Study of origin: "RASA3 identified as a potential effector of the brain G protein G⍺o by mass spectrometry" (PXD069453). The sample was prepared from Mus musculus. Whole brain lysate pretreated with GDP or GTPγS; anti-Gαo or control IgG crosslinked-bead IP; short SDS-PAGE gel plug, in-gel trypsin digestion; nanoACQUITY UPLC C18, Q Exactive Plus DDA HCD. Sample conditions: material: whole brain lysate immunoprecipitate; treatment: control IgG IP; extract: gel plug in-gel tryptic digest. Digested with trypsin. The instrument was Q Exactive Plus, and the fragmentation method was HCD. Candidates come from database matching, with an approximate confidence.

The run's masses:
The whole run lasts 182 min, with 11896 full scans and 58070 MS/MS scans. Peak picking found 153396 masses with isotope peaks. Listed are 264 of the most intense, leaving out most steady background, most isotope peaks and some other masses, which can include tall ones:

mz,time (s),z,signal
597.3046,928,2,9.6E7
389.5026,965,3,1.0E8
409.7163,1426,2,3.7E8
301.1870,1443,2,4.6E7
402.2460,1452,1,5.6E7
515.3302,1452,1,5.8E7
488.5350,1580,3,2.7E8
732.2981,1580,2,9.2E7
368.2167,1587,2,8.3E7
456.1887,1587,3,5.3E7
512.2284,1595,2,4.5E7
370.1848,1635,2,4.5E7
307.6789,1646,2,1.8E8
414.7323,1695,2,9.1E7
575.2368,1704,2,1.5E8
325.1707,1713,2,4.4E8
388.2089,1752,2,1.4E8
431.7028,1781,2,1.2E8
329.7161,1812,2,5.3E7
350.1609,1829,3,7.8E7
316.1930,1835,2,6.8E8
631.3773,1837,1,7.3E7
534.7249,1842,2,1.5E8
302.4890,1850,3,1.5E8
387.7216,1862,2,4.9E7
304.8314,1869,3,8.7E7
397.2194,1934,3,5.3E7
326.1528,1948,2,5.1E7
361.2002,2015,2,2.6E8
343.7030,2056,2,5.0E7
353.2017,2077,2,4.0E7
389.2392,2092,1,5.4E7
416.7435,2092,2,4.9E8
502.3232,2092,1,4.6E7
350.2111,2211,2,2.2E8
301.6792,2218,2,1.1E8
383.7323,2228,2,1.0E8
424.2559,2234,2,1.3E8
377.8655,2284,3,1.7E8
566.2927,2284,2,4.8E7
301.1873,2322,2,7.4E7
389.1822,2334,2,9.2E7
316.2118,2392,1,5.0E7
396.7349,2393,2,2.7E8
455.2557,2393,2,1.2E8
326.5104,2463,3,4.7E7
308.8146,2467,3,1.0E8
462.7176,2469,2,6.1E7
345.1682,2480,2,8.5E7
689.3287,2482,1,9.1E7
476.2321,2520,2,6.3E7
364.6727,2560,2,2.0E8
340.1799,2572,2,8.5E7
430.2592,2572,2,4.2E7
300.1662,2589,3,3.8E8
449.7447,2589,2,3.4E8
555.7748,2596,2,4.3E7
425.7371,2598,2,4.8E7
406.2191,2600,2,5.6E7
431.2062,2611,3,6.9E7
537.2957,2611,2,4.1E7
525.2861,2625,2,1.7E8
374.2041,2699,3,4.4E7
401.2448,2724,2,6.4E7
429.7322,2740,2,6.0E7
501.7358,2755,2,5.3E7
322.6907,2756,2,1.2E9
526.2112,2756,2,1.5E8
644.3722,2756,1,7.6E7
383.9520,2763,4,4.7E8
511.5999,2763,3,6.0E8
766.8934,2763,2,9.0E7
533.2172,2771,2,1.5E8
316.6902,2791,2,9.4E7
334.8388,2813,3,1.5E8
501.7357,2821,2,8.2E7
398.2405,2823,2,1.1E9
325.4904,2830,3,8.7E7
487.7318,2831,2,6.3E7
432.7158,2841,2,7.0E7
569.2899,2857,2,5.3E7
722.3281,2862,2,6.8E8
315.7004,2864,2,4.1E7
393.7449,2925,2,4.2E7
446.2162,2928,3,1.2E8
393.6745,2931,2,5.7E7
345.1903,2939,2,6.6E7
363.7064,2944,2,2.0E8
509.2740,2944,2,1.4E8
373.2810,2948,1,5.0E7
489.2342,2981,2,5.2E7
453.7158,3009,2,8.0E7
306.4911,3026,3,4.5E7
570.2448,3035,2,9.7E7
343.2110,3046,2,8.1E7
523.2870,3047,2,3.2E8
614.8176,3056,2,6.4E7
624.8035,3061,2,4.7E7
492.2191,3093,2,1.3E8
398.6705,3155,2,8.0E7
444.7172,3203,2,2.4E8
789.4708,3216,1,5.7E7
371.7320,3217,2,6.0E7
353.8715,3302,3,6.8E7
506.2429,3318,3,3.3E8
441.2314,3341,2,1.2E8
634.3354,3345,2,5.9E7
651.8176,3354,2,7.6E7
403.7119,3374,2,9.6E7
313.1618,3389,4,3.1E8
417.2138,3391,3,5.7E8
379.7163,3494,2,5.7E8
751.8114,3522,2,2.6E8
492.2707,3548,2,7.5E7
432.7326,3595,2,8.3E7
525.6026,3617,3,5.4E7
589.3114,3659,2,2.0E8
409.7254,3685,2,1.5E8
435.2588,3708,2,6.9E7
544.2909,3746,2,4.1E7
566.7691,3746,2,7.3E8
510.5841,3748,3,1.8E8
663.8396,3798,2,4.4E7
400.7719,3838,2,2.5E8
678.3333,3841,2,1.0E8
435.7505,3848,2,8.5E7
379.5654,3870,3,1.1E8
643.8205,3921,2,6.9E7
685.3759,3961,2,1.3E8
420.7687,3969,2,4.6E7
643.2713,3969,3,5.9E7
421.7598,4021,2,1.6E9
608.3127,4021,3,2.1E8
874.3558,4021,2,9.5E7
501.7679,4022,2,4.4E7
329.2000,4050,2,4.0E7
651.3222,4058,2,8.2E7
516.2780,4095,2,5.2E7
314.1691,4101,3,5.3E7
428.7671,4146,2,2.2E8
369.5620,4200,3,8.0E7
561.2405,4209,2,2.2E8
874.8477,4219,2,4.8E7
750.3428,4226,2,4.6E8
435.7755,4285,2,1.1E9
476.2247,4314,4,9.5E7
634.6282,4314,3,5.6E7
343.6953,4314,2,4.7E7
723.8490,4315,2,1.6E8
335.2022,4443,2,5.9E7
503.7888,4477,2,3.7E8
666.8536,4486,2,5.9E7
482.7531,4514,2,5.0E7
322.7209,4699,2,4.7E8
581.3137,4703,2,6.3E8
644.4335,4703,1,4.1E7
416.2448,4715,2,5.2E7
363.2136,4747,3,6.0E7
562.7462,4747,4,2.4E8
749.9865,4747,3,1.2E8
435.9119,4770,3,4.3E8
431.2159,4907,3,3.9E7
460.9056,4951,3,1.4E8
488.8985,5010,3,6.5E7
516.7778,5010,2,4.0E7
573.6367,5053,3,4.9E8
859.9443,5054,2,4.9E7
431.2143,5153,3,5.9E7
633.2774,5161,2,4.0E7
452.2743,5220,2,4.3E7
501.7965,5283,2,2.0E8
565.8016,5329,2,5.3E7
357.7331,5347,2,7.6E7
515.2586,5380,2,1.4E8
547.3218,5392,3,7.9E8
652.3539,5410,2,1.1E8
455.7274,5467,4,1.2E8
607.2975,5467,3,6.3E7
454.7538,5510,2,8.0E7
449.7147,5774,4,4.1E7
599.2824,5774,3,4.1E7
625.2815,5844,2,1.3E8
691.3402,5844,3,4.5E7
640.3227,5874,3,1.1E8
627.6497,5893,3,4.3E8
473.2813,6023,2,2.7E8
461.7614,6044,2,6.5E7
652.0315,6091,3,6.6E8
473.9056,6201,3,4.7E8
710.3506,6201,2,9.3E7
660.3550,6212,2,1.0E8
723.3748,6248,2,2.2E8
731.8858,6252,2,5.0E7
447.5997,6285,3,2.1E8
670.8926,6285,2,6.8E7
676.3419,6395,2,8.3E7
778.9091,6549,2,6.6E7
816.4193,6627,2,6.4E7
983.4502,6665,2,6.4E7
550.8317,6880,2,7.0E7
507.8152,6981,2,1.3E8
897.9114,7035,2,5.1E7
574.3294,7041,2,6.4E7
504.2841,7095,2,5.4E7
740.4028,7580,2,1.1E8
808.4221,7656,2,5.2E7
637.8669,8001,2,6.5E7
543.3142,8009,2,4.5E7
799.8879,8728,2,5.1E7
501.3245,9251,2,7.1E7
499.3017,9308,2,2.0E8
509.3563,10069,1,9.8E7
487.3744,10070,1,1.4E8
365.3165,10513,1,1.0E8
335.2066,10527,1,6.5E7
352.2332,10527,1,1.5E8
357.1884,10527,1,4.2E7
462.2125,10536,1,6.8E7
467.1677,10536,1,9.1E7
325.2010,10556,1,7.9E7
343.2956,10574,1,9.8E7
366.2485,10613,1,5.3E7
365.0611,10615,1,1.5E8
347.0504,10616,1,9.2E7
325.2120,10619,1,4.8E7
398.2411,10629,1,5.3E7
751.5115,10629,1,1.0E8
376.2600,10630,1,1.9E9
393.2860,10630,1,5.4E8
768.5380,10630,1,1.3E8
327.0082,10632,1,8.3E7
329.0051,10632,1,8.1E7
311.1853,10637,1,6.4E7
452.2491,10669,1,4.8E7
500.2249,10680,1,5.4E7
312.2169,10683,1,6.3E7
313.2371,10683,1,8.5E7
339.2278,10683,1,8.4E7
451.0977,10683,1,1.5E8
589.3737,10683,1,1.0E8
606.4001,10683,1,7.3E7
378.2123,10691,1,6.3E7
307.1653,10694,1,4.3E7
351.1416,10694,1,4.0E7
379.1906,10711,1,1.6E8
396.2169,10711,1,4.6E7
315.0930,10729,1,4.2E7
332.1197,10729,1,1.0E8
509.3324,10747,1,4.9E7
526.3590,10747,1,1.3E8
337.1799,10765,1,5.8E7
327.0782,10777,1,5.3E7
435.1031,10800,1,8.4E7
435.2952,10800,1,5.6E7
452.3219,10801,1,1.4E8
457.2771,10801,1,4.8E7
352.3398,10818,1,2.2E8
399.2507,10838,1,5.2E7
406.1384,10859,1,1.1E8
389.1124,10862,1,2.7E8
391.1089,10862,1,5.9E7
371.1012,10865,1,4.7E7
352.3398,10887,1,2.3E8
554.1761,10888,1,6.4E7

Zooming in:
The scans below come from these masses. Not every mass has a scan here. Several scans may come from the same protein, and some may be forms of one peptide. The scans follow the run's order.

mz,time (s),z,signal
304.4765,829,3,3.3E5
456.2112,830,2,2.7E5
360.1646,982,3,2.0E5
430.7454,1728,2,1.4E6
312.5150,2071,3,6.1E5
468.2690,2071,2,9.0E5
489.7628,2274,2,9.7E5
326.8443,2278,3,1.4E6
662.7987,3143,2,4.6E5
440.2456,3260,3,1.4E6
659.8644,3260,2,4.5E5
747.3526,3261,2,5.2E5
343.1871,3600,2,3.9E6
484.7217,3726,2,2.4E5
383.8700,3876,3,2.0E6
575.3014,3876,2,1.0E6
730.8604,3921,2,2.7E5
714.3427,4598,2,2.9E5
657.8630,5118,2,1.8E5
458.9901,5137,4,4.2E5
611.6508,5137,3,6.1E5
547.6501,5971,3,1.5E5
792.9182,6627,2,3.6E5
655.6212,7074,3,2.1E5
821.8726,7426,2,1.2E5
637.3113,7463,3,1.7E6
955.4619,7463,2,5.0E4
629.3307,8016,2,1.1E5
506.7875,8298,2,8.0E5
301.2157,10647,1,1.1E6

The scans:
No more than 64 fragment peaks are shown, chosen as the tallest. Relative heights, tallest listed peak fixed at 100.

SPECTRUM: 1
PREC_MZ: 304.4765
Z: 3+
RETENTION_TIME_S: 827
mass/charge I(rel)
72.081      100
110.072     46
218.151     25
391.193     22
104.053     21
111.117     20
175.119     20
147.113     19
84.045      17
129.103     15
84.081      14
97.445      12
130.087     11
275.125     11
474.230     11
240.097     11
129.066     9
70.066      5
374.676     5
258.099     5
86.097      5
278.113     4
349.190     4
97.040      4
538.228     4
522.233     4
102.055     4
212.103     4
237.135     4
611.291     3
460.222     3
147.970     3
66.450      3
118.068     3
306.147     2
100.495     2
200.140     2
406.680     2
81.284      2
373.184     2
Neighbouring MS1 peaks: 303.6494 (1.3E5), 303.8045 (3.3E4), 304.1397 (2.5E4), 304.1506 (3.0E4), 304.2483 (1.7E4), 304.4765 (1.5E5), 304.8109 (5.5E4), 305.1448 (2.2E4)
Best candidate: VHHM(ox)SER, probability 0.98
From: BTB/POZ domain-containing protein KCTD6 (Kctd6, Q8BNL5)
Peak annotations: V immonium at 72.081, H immonium at 110.072, y3 at 391.193, M immonium at 104.053, y1 at 175.119, E-H2O immonium at 84.045, internal HH at 275.125, y4-CH4SO at 474.230, y6-CH4SO++ at 374.676, y4 at 538.228, E immonium at 102.055, b2 at 237.135, y5-CH4SO at 611.291, y6++ at 406.680, y3-H2O at 373.184

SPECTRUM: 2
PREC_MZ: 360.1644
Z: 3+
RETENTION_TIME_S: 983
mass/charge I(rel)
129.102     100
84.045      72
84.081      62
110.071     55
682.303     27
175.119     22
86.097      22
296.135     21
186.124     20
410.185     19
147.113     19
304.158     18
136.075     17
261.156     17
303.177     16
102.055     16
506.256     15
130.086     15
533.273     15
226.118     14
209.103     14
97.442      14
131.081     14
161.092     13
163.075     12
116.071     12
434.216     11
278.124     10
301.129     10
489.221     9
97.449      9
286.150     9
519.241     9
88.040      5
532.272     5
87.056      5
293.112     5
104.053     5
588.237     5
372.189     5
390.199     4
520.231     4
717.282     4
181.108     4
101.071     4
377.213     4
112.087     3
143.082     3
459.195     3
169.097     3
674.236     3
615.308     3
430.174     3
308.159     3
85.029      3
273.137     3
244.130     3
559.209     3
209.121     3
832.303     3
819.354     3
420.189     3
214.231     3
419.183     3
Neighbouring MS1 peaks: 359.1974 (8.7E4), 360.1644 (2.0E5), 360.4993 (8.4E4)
Best candidate: TSAHYEENK, probability 0.99
From: Cytoplasmic FMR1-interacting protein 2 (Cyfip2, Q5SQX6) (or a close relative)
Peak annotations: y1-H2O at 129.102, E-H2O immonium at 84.045, K-NH3 immonium at 84.081, H immonium at 110.071, y5 at 682.303, internal SAH at 296.135, y6++ at 410.185, y1 at 147.113, Y immonium at 136.075, y2 at 261.156, E immonium at 102.055, y1-NH3 at 130.086, y2++ at 131.081, a2 at 161.092, internal SAH-H2O at 278.124, y8++ at 489.221, y4 at 519.241, N immonium at 87.056, y3-H2O at 372.189, y3 at 390.199, internal SAHY at 459.195, internal HYE at 430.174, y2-NH3 at 244.130

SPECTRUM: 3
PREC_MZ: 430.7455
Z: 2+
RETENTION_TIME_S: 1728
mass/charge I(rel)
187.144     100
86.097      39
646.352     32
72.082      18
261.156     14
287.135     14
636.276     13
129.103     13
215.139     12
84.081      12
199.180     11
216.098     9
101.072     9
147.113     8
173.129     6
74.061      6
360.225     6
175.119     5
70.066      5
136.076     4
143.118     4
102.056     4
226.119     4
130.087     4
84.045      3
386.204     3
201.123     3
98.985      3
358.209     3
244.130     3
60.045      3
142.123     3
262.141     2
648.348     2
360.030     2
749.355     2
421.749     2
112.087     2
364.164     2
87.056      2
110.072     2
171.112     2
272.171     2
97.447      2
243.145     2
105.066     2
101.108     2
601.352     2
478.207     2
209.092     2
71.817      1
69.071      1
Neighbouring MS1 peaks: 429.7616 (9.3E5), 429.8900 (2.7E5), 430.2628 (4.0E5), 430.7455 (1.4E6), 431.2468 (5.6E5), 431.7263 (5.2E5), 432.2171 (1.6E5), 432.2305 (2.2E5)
Best candidate: TISQAVNK, probability 0.90
From: Nck-associated protein 1 (Nckap1, P28660)
Peak annotations: a2 at 187.144, L/I immonium at 86.097, y6 at 646.352, V immonium at 72.082, y2 at 261.156, internal SQA at 287.135, y1-H2O at 129.103, b2 at 215.139, K-NH3 immonium at 84.081, internal SQ at 216.098, Q immonium at 101.072, y1 at 147.113, internal IS-CO at 173.129, a1 at 74.061, y3 at 360.225, internal AV-CO at 143.118, y1-NH3 at 130.087, Q-NH3 immonium at 84.045, internal SQAV at 386.204, internal IS at 201.123, y2-NH3 at 244.130, S immonium at 60.045, N immonium at 87.056, internal AV at 171.112, y2-H2O at 243.145, K immonium at 101.108

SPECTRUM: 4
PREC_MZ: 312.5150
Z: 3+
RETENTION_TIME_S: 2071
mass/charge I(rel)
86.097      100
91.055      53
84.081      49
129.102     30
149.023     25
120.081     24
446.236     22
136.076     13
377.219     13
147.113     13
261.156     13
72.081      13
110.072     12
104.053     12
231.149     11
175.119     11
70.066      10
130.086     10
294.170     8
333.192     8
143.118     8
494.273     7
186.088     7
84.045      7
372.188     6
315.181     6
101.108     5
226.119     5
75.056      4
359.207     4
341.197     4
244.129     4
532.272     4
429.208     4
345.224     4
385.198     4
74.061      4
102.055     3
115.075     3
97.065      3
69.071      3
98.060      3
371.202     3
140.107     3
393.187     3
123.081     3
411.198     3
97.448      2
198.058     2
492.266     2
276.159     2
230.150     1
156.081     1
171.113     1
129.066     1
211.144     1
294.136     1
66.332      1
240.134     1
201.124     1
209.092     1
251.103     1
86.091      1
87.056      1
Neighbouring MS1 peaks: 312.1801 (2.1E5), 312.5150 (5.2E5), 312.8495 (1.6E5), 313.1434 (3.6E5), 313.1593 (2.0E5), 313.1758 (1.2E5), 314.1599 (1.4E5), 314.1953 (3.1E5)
Best candidate: KTFLGQNK, probability 0.99
From: Protein RUFY3 (Rufy3, Q9D394)
Peak annotations: L/I immonium at 86.097, K-NH3 immonium at 84.081, y1-H2O at 129.102, F immonium at 120.081, y4 at 446.236, b3 at 377.219, y1 at 147.113, y2 at 261.156, y1-NH3 at 130.086, Q-NH3 immonium at 84.045, y3-NH3 at 372.188, a1 at 101.108, b3-H2O at 359.207, y2-NH3 at 244.129, y4-NH3 at 429.208, y1++ at 74.061, y3-H2O at 371.202, b2 at 230.150, N immonium at 87.056

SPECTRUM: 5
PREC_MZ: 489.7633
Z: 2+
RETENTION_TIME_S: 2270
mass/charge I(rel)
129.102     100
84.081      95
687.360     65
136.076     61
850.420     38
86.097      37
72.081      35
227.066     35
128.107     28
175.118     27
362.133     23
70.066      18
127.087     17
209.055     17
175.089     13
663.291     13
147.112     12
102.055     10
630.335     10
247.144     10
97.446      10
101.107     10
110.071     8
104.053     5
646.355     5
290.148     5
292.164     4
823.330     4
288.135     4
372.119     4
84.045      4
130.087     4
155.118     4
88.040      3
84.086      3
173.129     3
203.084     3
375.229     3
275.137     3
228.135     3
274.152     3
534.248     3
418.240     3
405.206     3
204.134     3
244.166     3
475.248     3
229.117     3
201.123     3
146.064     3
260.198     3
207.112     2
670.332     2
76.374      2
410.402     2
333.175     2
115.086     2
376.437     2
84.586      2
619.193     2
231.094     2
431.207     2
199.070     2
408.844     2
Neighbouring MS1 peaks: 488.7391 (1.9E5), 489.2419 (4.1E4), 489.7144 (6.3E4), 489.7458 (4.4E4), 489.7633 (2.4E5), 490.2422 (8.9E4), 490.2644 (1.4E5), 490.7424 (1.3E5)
Best candidate: KYGPVMQR, probability 0.95
From: Nck-associated protein 1 (Nckap1, P28660)
Peak annotations: K-NH3 immonium at 84.081, y6 at 687.360, Y immonium at 136.076, y7 at 850.420, V immonium at 72.081, y1 at 175.118, P immonium at 70.066, y5 at 630.335, a1 at 101.107, M immonium at 104.053, b2 at 292.164, Q-NH3 immonium at 84.045, b2-NH3 at 275.137, b2-H2O at 274.152, y6-NH3 at 670.332

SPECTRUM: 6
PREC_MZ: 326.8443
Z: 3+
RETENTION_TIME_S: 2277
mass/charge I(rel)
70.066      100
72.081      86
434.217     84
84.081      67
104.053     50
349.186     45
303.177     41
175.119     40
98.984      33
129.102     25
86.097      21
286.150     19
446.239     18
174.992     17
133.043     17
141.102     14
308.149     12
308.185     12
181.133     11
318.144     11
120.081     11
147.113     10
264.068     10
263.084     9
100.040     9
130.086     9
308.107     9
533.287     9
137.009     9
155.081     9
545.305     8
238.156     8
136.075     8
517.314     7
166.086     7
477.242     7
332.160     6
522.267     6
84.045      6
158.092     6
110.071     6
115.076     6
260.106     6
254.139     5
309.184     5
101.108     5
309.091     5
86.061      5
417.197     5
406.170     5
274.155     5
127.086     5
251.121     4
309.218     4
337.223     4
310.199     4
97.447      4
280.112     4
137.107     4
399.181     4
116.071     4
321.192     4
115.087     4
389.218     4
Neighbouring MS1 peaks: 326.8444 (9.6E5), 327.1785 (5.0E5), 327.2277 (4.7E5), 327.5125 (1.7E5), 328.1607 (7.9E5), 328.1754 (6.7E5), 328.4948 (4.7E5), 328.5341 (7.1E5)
Best candidate: KYGPVMQR, probability 0.99
From: Nck-associated protein 1 (Nckap1, P28660)
Peak annotations: P immonium at 70.066, V immonium at 72.081, y3 at 434.217, K-NH3 immonium at 84.081, M immonium at 104.053, b3 at 349.186, y2 at 303.177, y1 at 175.119, y2-NH3 at 286.150, b4 at 446.239, internal YGP at 318.144, y4 at 533.287, internal GP at 155.081, b5 at 545.305, Y immonium at 136.075, a5 at 517.314, b3-NH3 at 332.160, Q-NH3 immonium at 84.045, y1-NH3 at 158.092, internal MQ at 260.106, a1 at 101.108, b2-H2O at 274.155, internal GP-CO at 127.086, a3 at 321.192

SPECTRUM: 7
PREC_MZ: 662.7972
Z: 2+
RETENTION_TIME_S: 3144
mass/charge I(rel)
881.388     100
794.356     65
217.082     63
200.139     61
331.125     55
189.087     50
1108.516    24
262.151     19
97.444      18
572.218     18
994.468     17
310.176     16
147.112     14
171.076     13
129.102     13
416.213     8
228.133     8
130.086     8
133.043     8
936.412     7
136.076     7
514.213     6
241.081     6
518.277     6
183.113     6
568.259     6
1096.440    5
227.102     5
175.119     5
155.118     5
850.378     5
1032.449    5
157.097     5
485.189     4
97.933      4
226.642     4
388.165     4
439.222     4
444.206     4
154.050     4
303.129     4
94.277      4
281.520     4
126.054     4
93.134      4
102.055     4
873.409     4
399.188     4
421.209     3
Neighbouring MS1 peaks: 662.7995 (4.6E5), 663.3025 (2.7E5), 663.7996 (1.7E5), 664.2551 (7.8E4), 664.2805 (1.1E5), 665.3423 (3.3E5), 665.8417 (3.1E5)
Best candidate: SENISPEEEYK, probability 0.99
From: Nck-associated protein 1 (Nckap1, P28660)
Peak annotations: y7 at 881.388, y6 at 794.356, b2 at 217.082, b3 at 331.125, a2 at 189.087, y9 at 1108.516, y8 at 994.468, y2 at 310.176, y1 at 147.112, y1-H2O at 129.102, a4 at 416.213, y1-NH3 at 130.086, Y immonium at 136.076, b5-NH3 at 514.213, y4 at 568.259, internal PE at 227.102, internal PEEE at 485.189, y3 at 439.222, b4 at 444.206, a3 at 303.129, E immonium at 102.055, y3-H2O at 421.209
Likely interfering peptide: NLC(cam)SDDTPM(ox)VR (2+), giving y1 at 175.119, b2 at 228.133, b3 at 388.165, y4 at 518.277, y8 at 936.412, y9 at 1096.440

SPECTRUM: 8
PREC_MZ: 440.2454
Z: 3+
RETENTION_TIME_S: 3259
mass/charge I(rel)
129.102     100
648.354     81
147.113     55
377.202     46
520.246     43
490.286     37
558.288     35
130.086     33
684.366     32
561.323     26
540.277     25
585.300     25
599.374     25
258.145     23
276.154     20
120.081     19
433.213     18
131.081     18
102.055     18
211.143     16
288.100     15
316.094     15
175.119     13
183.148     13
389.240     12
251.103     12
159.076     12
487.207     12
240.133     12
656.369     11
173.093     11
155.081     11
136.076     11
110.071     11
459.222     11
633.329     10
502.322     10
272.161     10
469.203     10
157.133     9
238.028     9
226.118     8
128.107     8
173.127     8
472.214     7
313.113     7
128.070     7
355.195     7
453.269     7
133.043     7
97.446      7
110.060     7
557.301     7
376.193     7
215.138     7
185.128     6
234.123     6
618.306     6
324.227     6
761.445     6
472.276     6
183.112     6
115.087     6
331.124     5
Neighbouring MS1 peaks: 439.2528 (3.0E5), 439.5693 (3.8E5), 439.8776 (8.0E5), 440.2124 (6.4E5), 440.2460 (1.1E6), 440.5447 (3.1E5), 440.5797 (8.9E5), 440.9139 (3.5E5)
Best candidate: VKGDGTISAITEK, probability 0.99
From: Sodium- and chloride-dependent GABA transporter 3 (Slc6a11, P31650)
Peak annotations: y1-H2O at 129.102, y6 at 648.354, y1 at 147.113, y3 at 377.202, y4 at 490.286, b6 at 558.288, y1-NH3 at 130.086, y5 at 561.323, b6-H2O at 540.277, y2-H2O at 258.145, y2 at 276.154, E immonium at 102.055, b2-NH3 at 211.143, y5-H2O++ at 272.161, y7 at 761.445, y4-H2O at 472.276, internal GDGT at 331.124

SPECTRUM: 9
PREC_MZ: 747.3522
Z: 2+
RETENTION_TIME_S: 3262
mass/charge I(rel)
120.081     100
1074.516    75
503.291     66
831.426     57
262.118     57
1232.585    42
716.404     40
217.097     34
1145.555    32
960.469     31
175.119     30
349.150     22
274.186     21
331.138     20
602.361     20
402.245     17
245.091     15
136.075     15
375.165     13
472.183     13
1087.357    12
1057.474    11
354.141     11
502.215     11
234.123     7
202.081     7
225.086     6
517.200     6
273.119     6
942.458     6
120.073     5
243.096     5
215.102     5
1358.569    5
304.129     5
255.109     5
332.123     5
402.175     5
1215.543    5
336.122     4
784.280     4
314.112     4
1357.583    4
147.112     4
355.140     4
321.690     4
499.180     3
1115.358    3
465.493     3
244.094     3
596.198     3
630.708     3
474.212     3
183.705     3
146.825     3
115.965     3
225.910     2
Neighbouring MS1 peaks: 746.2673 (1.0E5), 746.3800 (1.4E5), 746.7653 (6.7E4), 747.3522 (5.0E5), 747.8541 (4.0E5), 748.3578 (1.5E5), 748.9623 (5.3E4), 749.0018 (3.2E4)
Best candidate: FNSANEDNVTQVR, probability 0.99
From: Catalase (Cat, P24270)
Peak annotations: F immonium at 120.081, y9 at 1074.516, y4 at 503.291, y7 at 831.426, b2 at 262.118, y11 at 1232.585, y6 at 716.404, y10 at 1145.555, y8 at 960.469, y1 at 175.119, b3 at 349.150, y2 at 274.186, b3-H2O at 331.138, y5 at 602.361, y3 at 402.245, b2-NH3 at 245.091, a2 at 234.123, internal NS at 202.081, b5-NH3 at 517.200, internal NSA at 273.119, y8-H2O at 942.458, internal NSA-H2O at 255.109, b3-NH3 at 332.123, b4-H2O at 402.175, internal NE at 244.094

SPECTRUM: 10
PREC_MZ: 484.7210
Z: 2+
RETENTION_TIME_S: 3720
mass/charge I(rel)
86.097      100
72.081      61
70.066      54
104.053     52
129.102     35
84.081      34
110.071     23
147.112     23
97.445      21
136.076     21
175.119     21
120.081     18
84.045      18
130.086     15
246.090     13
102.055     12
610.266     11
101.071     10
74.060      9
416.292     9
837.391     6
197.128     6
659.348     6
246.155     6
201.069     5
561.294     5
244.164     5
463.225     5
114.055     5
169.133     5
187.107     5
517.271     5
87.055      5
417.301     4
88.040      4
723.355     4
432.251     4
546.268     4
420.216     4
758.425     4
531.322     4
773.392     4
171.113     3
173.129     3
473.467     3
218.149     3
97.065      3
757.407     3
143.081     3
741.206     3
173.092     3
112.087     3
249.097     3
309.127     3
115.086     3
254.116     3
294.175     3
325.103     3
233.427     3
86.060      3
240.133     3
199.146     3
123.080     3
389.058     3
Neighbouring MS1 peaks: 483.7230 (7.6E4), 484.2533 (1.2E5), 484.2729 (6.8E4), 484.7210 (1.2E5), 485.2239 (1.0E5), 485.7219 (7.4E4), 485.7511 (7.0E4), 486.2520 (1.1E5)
Best candidate: MNLM(ox)NMAK, probability 0.95
From: Protein RUFY3 (Rufy3, Q9D394)
Peak annotations: L/I immonium at 86.097, M immonium at 104.053, y1-H2O at 129.102, K-NH3 immonium at 84.081, y1 at 147.112, y1-NH3 at 130.086, b2 at 246.090, y5 at 610.266, y7 at 837.391, y6-CH4SO at 659.348, N immonium at 87.055, y6 at 723.355, y5-CH4SO at 546.268, y7-CH4SO at 773.392, y2 at 218.149

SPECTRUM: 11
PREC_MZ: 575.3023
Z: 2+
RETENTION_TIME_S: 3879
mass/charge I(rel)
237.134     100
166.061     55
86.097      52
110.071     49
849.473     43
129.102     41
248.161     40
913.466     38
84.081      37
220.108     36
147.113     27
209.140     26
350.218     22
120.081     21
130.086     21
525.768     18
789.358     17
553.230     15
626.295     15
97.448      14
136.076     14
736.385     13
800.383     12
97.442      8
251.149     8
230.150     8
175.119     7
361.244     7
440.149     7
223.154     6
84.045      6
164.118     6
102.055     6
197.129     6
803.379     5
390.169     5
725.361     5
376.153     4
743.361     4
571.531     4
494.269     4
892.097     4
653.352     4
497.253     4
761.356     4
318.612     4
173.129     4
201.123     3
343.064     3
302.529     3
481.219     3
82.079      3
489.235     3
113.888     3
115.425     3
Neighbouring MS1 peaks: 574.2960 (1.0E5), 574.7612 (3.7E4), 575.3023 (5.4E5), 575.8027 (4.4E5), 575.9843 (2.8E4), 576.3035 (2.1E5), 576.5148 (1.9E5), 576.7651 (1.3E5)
Best candidate: VHLM(ox)EYITK, probability 0.99
From: BTB/POZ domain-containing protein KCTD6 (Kctd6, Q8BNL5)
Peak annotations: b2 at 237.134, L/I immonium at 86.097, H immonium at 110.071, y7-CH4SO at 849.473, y1-H2O at 129.102, y2 at 248.161, y7 at 913.466, K-NH3 immonium at 84.081, y1 at 147.113, a2 at 209.140, b3 at 350.218, y1-NH3 at 130.086, y8++ at 525.768, b6 at 789.358, internal LM(ox)EY at 553.230, b5 at 626.295, Y immonium at 136.076, y6-CH4SO at 736.385, y6 at 800.383, internal HL at 251.149, y2-H2O at 230.150, y3 at 361.244, internal M(ox)EY at 440.149, internal HL-CO at 223.154, E-H2O immonium at 84.045, E immonium at 102.055, internal LM(ox)E at 390.169, b6-CH4SO at 725.361, y5 at 653.352, b4 at 497.253

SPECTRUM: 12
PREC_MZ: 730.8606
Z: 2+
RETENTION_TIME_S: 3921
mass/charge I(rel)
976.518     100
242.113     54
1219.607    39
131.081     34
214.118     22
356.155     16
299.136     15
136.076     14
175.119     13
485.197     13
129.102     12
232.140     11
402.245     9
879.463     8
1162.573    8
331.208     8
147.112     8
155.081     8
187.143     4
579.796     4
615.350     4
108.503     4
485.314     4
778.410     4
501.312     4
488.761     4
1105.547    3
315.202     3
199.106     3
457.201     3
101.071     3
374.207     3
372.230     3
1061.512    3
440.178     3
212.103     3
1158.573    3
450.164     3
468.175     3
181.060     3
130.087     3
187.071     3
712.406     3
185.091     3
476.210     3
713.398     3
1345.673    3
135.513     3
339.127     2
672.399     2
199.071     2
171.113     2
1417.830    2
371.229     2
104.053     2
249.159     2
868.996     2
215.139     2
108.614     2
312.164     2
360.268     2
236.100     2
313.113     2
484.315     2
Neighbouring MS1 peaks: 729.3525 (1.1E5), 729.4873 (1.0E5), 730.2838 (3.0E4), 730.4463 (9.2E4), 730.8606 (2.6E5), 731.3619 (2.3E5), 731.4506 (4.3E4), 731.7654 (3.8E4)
Best candidate: (+26)-SQGGEPTYNVAVGR, probability 0.80; alternatively something else, probability 0.20
From: Profilin-2 (Pfn2, Q9JJV2), if the peptide is right
Peak annotations: y9 at 976.518, b2 at 242.113, y12 at 1219.607, a2 at 214.118, b4 at 356.155, b3 at 299.136, Y immonium at 136.076, y1 at 175.119, b5 at 485.197, y2 at 232.140, y4 at 402.245, y8 at 879.463, y11 at 1162.573, y3 at 331.208, y6 at 615.350, y7 at 778.410, y5 at 501.312, y9++ at 488.761, y10 at 1105.547, internal PT at 199.106, a5 at 457.201, Q immonium at 101.071, b5-NH3 at 468.175, internal GE at 187.071, internal PTYN at 476.210, b4-NH3 at 339.127, internal VA at 171.113

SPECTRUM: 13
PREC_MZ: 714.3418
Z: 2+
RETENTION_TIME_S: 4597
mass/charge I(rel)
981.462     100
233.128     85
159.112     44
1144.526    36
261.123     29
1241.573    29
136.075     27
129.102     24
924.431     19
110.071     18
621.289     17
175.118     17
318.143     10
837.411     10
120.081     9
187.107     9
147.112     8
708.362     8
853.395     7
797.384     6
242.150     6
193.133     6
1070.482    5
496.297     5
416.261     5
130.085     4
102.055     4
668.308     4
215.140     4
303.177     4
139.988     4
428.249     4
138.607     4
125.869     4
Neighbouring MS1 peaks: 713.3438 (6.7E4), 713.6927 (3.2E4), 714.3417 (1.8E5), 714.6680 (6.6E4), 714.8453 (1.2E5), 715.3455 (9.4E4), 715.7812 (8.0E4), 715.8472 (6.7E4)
Best candidate: SVPYGSEEYLQR, probability 0.99
From: AarF domain-containing protein kinase 1 (Adck1, Q9D0L4)
Peak annotations: y8 at 981.462, internal PY-CO at 233.128, a2 at 159.112, y9 at 1144.526, internal PY at 261.123, y10 at 1241.573, Y immonium at 136.075, y7 at 924.431, y10++ at 621.289, y1 at 175.118, internal PYG at 318.143, y6 at 837.411, b2 at 187.107, y5 at 708.362, internal LQ at 242.150, y3 at 416.261, E immonium at 102.055, y2 at 303.177

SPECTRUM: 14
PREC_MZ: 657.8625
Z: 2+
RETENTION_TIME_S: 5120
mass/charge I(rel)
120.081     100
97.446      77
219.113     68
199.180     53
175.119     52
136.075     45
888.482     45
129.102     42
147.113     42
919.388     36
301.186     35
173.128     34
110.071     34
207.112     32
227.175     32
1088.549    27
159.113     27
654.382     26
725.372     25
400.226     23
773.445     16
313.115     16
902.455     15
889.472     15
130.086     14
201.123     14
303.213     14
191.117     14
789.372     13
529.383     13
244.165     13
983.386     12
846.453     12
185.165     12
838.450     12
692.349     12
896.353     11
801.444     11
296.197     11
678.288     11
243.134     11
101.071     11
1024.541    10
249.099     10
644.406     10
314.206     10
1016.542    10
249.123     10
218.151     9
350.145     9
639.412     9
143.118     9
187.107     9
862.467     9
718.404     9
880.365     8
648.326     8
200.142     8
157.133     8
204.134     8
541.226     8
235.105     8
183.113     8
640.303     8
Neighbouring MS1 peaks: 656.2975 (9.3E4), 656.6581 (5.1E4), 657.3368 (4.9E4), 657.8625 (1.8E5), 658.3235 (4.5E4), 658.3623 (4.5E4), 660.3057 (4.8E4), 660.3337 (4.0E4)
Best candidate: LLSVLNQM(ox)PQR, probability 0.75; alternatively something else, probability 0.25
From: Neurobeachin (Nbea, Q9EPN1), if the peptide is right
Peak annotations: a2 at 199.180, y1 at 175.119, b2 at 227.175, y9 at 1088.549, y6-CH4SO at 725.372, y3 at 400.226, y7 at 902.455, y6 at 789.372, y7-CH4SO at 838.450, b3-H2O at 296.197, Q immonium at 101.071, b3 at 314.206

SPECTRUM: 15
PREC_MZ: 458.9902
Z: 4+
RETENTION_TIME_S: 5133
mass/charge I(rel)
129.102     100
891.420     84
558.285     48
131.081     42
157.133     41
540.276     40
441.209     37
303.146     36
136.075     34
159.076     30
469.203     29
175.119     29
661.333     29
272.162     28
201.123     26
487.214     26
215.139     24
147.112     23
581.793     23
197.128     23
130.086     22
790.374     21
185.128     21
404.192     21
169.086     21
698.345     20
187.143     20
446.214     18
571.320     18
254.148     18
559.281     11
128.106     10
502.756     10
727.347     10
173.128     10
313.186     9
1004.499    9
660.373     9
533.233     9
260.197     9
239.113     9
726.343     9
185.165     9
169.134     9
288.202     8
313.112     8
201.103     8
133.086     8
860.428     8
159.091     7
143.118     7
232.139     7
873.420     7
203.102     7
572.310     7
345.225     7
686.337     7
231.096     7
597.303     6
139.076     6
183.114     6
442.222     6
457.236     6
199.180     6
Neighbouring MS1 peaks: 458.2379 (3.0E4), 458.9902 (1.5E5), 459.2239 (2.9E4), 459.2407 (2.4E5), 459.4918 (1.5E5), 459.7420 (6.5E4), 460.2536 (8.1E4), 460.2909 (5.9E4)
Against scan 8, the neutral mass is about 514.22 Da heavier. Recurring here: that scan's b6. Shifted by that mass: that scan's y1 to 661.333 (y5 here), y2 to 790.374 (y6 here), y3 to 891.420 (y7 here), y4 to 1004.499 (y8 here).
Best candidate: VKGDGTISAITEKETHF, probability 0.99
From: Sodium- and chloride-dependent GABA transporter 3 (Slc6a11, P31650)
Peak annotations: y7 at 891.420, b6 at 558.285, b6-H2O at 540.276, y2 at 303.146, y5 at 661.333, internal GTI at 272.162, y10++ at 581.793, y6 at 790.374, y3 at 404.192, y7++ at 446.214, internal GTI-H2O at 254.148, y8++ at 502.756, y8 at 1004.499, y4 at 533.233, y7-H2O at 873.420, b5 at 457.236

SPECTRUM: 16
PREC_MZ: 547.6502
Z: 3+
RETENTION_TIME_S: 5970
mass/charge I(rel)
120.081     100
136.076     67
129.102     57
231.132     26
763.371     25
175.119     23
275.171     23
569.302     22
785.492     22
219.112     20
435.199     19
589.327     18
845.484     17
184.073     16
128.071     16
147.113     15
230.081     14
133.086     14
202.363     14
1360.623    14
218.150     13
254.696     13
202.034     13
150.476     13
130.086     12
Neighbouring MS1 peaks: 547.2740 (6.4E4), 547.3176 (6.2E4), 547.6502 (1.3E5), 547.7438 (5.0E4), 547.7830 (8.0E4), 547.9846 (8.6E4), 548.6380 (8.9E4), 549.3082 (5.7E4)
Best candidate: no peptide assigned

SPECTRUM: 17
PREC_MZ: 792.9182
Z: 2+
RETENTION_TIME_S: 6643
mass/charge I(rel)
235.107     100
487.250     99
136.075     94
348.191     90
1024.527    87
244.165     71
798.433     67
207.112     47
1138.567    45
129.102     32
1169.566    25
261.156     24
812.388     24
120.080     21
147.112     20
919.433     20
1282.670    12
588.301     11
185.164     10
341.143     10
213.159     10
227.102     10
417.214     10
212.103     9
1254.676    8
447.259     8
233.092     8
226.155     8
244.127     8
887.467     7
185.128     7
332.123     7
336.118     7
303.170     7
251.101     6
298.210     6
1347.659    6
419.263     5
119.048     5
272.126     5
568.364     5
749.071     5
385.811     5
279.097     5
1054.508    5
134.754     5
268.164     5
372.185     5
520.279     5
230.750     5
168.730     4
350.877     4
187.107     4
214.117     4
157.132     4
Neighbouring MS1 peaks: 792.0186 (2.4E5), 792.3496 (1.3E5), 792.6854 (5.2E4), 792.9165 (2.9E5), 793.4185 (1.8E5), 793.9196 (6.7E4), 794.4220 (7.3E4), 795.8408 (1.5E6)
Best candidate: SFLVNPEPLTPENK, probability 0.99
From: Double zinc ribbon and ankyrin repeat-containing protein 1 (Dzank1, Q8C008)
Peak annotations: b2 at 235.107, y4 at 487.250, b3 at 348.191, y9 at 1024.527, y7 at 798.433, a2 at 207.112, y10 at 1138.567, y1-H2O at 129.102, y2 at 261.156, F immonium at 120.080, y1 at 147.112, y5 at 588.301, internal LV-CO at 185.164, internal NPE at 341.143, internal LV at 213.159, internal PE at 227.102, internal NP at 212.103, b4 at 447.259, y2-NH3 at 244.127, a4 at 419.263, y3-H2O at 372.185, internal VN at 214.117

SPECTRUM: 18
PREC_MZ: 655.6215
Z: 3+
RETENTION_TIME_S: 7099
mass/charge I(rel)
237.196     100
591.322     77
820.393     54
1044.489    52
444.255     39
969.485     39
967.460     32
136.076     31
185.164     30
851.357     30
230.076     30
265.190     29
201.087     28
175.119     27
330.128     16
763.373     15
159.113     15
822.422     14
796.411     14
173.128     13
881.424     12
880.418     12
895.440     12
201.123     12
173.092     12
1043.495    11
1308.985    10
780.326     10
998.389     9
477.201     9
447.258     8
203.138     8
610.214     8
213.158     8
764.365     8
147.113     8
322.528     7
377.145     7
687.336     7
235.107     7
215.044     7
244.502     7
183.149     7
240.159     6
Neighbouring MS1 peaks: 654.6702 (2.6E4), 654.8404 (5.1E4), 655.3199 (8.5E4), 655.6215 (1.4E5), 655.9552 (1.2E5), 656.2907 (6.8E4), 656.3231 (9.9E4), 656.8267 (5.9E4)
Best candidate: YPDSM(ox)LGAM(ox)FGGDFPTAR, probability 0.99
From: BTB/POZ domain-containing protein KCTD6 (Kctd6, Q8BNL5)
Peak annotations: y5 at 591.322, y8 at 820.393, y4 at 444.255, y9 at 967.460, Y immonium at 136.076, b8 at 851.357, internal GGD at 230.076, y1 at 175.119, y7 at 763.373, b7 at 780.326, b9 at 998.389, b5 at 610.214, internal FGGD at 377.145

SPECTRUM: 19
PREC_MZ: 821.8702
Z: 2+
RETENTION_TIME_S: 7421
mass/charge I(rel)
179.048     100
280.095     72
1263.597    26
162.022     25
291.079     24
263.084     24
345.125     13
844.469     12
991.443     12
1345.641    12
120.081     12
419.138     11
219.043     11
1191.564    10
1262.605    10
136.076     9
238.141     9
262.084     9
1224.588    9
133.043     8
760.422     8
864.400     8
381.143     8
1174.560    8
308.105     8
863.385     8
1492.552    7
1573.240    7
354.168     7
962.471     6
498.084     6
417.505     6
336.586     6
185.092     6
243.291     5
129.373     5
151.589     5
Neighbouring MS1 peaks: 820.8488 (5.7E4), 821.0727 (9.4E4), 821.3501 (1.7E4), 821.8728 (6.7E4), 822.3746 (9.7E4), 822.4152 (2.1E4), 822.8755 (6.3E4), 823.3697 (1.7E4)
Best candidate: C(pyrocam)FQPPIHQSLATTC(cam), probability 0.75; alternatively something else, probability 0.25
From: Cytoplasmic FMR1-interacting protein 2 (Cyfip2, Q5SQX6), if the peptide is right
Peak annotations: y1 at 179.048, y2 at 280.095, b2 at 291.079, a2 at 263.084, b8 at 991.443, b12-H2O at 1345.641, F immonium at 120.081, b3 at 419.138, b10 at 1191.564, b11 at 1262.605, y2-H2O at 262.084, C(cam) immonium at 133.043, y3 at 381.143, b7 at 863.385

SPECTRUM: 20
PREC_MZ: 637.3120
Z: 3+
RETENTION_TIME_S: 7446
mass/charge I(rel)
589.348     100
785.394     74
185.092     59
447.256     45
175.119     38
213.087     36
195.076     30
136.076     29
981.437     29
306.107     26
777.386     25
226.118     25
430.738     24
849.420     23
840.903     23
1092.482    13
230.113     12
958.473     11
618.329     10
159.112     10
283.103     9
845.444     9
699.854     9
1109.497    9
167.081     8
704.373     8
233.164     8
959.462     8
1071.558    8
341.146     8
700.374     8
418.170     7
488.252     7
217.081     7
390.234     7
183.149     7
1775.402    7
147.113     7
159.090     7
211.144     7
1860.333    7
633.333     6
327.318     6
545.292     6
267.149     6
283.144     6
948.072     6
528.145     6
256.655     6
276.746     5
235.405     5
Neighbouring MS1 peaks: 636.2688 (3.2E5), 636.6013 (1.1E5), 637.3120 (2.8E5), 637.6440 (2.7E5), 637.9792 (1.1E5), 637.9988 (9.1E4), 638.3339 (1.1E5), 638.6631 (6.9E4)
Best candidate: DPQGNYFIDRDGPLFR, probability 0.99
From: BTB/POZ domain-containing protein KCTD6 (Kctd6, Q8BNL5)
Peak annotations: y5 at 589.348, y13++ at 785.394, a2 at 185.092, y1 at 175.119, b2 at 213.087, b2-H2O at 195.076, Y immonium at 136.076, internal PQ at 226.118, y7++ at 430.738, y14++ at 849.420, y14-NH3++ at 840.903, y8-NH3 at 958.473, y10++ at 618.329, y11++ at 699.854, y6 at 704.373, y9-NH3 at 1071.558, b3 at 341.146, y8++ at 488.252, internal PL-CO at 183.149, internal PL at 211.144

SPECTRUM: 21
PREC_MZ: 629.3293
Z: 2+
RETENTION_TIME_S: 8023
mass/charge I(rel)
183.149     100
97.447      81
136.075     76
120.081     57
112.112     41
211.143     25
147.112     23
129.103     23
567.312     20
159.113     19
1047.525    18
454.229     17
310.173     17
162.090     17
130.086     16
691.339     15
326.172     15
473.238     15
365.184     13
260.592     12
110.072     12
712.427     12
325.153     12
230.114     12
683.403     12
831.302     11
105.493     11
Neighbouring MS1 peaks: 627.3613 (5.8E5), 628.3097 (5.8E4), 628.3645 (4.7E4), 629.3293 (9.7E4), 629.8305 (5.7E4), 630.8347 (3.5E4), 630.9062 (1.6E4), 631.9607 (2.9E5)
Best candidate: (+26)-LADQIFAYYK, probability 0.90
From: Cytoplasmic FMR1-interacting protein 2 (Cyfip2, Q5SQX6) (or a close relative)
Peak annotations: a2 at 183.149, Y immonium at 136.075, F immonium at 120.081, a1 at 112.112, b2 at 211.143, y1 at 147.112, y1-H2O at 129.103, b5 at 567.312, b4 at 454.229, y2 at 310.173, y1-NH3 at 130.086, y5 at 691.339, b3 at 326.172, y3 at 473.238

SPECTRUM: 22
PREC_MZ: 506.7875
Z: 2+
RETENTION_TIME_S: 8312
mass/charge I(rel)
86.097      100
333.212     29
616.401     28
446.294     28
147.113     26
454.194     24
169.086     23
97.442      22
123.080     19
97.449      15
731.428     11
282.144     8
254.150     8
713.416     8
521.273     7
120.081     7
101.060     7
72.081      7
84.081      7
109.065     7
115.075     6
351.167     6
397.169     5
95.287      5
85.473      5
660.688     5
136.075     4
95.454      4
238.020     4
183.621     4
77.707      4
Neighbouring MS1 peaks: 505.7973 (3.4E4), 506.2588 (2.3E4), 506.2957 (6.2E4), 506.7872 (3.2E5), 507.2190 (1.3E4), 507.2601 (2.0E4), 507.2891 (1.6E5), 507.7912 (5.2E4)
Best candidate: SPPPSTLSVK, probability 0.90
From: High mobility group nucleosome-binding domain-containing protein 3 (Hmgn3, A0A087WSB8)
Peak annotations: L/I immonium at 86.097, y3 at 333.212, y4 at 446.294, y1 at 147.113, y7 at 731.428, b3 at 282.144, a3 at 254.150, y7-H2O at 713.416, V immonium at 72.081, K-NH3 immonium at 84.081

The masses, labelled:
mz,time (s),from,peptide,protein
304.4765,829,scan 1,VHHM(ox)SER,Kctd6
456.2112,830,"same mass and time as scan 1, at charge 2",VHHM(ox)SER,Kctd6
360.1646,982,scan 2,TSAHYEENK,Cyfip2 (or a close relative)
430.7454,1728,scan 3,TISQAVNK,Nckap1
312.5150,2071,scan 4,KTFLGQNK,Rufy3
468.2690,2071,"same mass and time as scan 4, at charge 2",KTFLGQNK,Rufy3
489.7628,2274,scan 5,KYGPVMQR,Nckap1
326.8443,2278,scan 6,KYGPVMQR,Nckap1
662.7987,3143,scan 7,SENISPEEEYK,Nckap1
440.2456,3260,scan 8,VKGDGTISAITEK,Slc6a11
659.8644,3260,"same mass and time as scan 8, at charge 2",VKGDGTISAITEK,Slc6a11
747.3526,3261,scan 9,FNSANEDNVTQVR,Cat
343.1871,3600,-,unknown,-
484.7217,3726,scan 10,MNLM(ox)NMAK,Rufy3
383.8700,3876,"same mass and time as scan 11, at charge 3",VHLM(ox)EYITK,Kctd6
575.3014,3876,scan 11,VHLM(ox)EYITK,Kctd6
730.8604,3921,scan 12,(+26)-SQGGEPTYNVAVGR (uncertain),"Pfn2, if the peptide is right"
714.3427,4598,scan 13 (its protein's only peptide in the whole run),SVPYGSEEYLQR,Adck1 (rests on one peptide)
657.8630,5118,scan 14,LLSVLNQM(ox)PQR (uncertain),"Nbea, if the peptide is right"
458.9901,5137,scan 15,VKGDGTISAITEKETHF,Slc6a11
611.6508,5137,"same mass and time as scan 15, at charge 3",VKGDGTISAITEKETHF,Slc6a11
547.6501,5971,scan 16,unknown,-
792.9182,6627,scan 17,SFLVNPEPLTPENK,Dzank1
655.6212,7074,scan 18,YPDSM(ox)LGAM(ox)FGGDFPTAR,Kctd6
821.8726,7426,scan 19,C(pyrocam)FQPPIHQSLATTC(cam) (uncertain),"Cyfip2, if the peptide is right"
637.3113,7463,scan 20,DPQGNYFIDRDGPLFR,Kctd6
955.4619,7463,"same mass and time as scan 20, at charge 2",DPQGNYFIDRDGPLFR,Kctd6
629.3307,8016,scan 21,(+26)-LADQIFAYYK,Cyfip2 (or a close relative)
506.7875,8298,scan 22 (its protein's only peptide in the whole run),SPPPSTLSVK,Hmgn3 (rests on one peptide)
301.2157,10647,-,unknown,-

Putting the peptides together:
- Scans 1, 11, 18 and 20: 4 peptides of BTB/POZ domain-containing protein KCTD6 (Kctd6, Q8BNL5). These scans cover residues 33-66, 192-200 and 210-216 of its 237 residues.
- Scans 2 and 21: 2 peptides of Cytoplasmic FMR1-interacting protein 2 (Cyfip2, Q5SQX6). These scans cover residues 321-329 and 705-714 of its 1253 residues. Each could also come from a close relative. Scan 19 may belong here too.
- Scans 3, 5, 6 and 7: 3 peptides of Nck-associated protein 1 (Nckap1, P28660). These scans cover residues 421-428, 636-643 and 984-994 of its 1128 residues.
- Scans 4 and 10: 2 peptides of Protein RUFY3 (Rufy3, Q9D394). These scans cover residues 70-77 and 120-127 of its 469 residues.
- Scans 8 and 15: 2 peptides of Sodium- and chloride-dependent GABA transporter 3 (Slc6a11, P31650). These scans cover residues 611-627 of its 627 residues.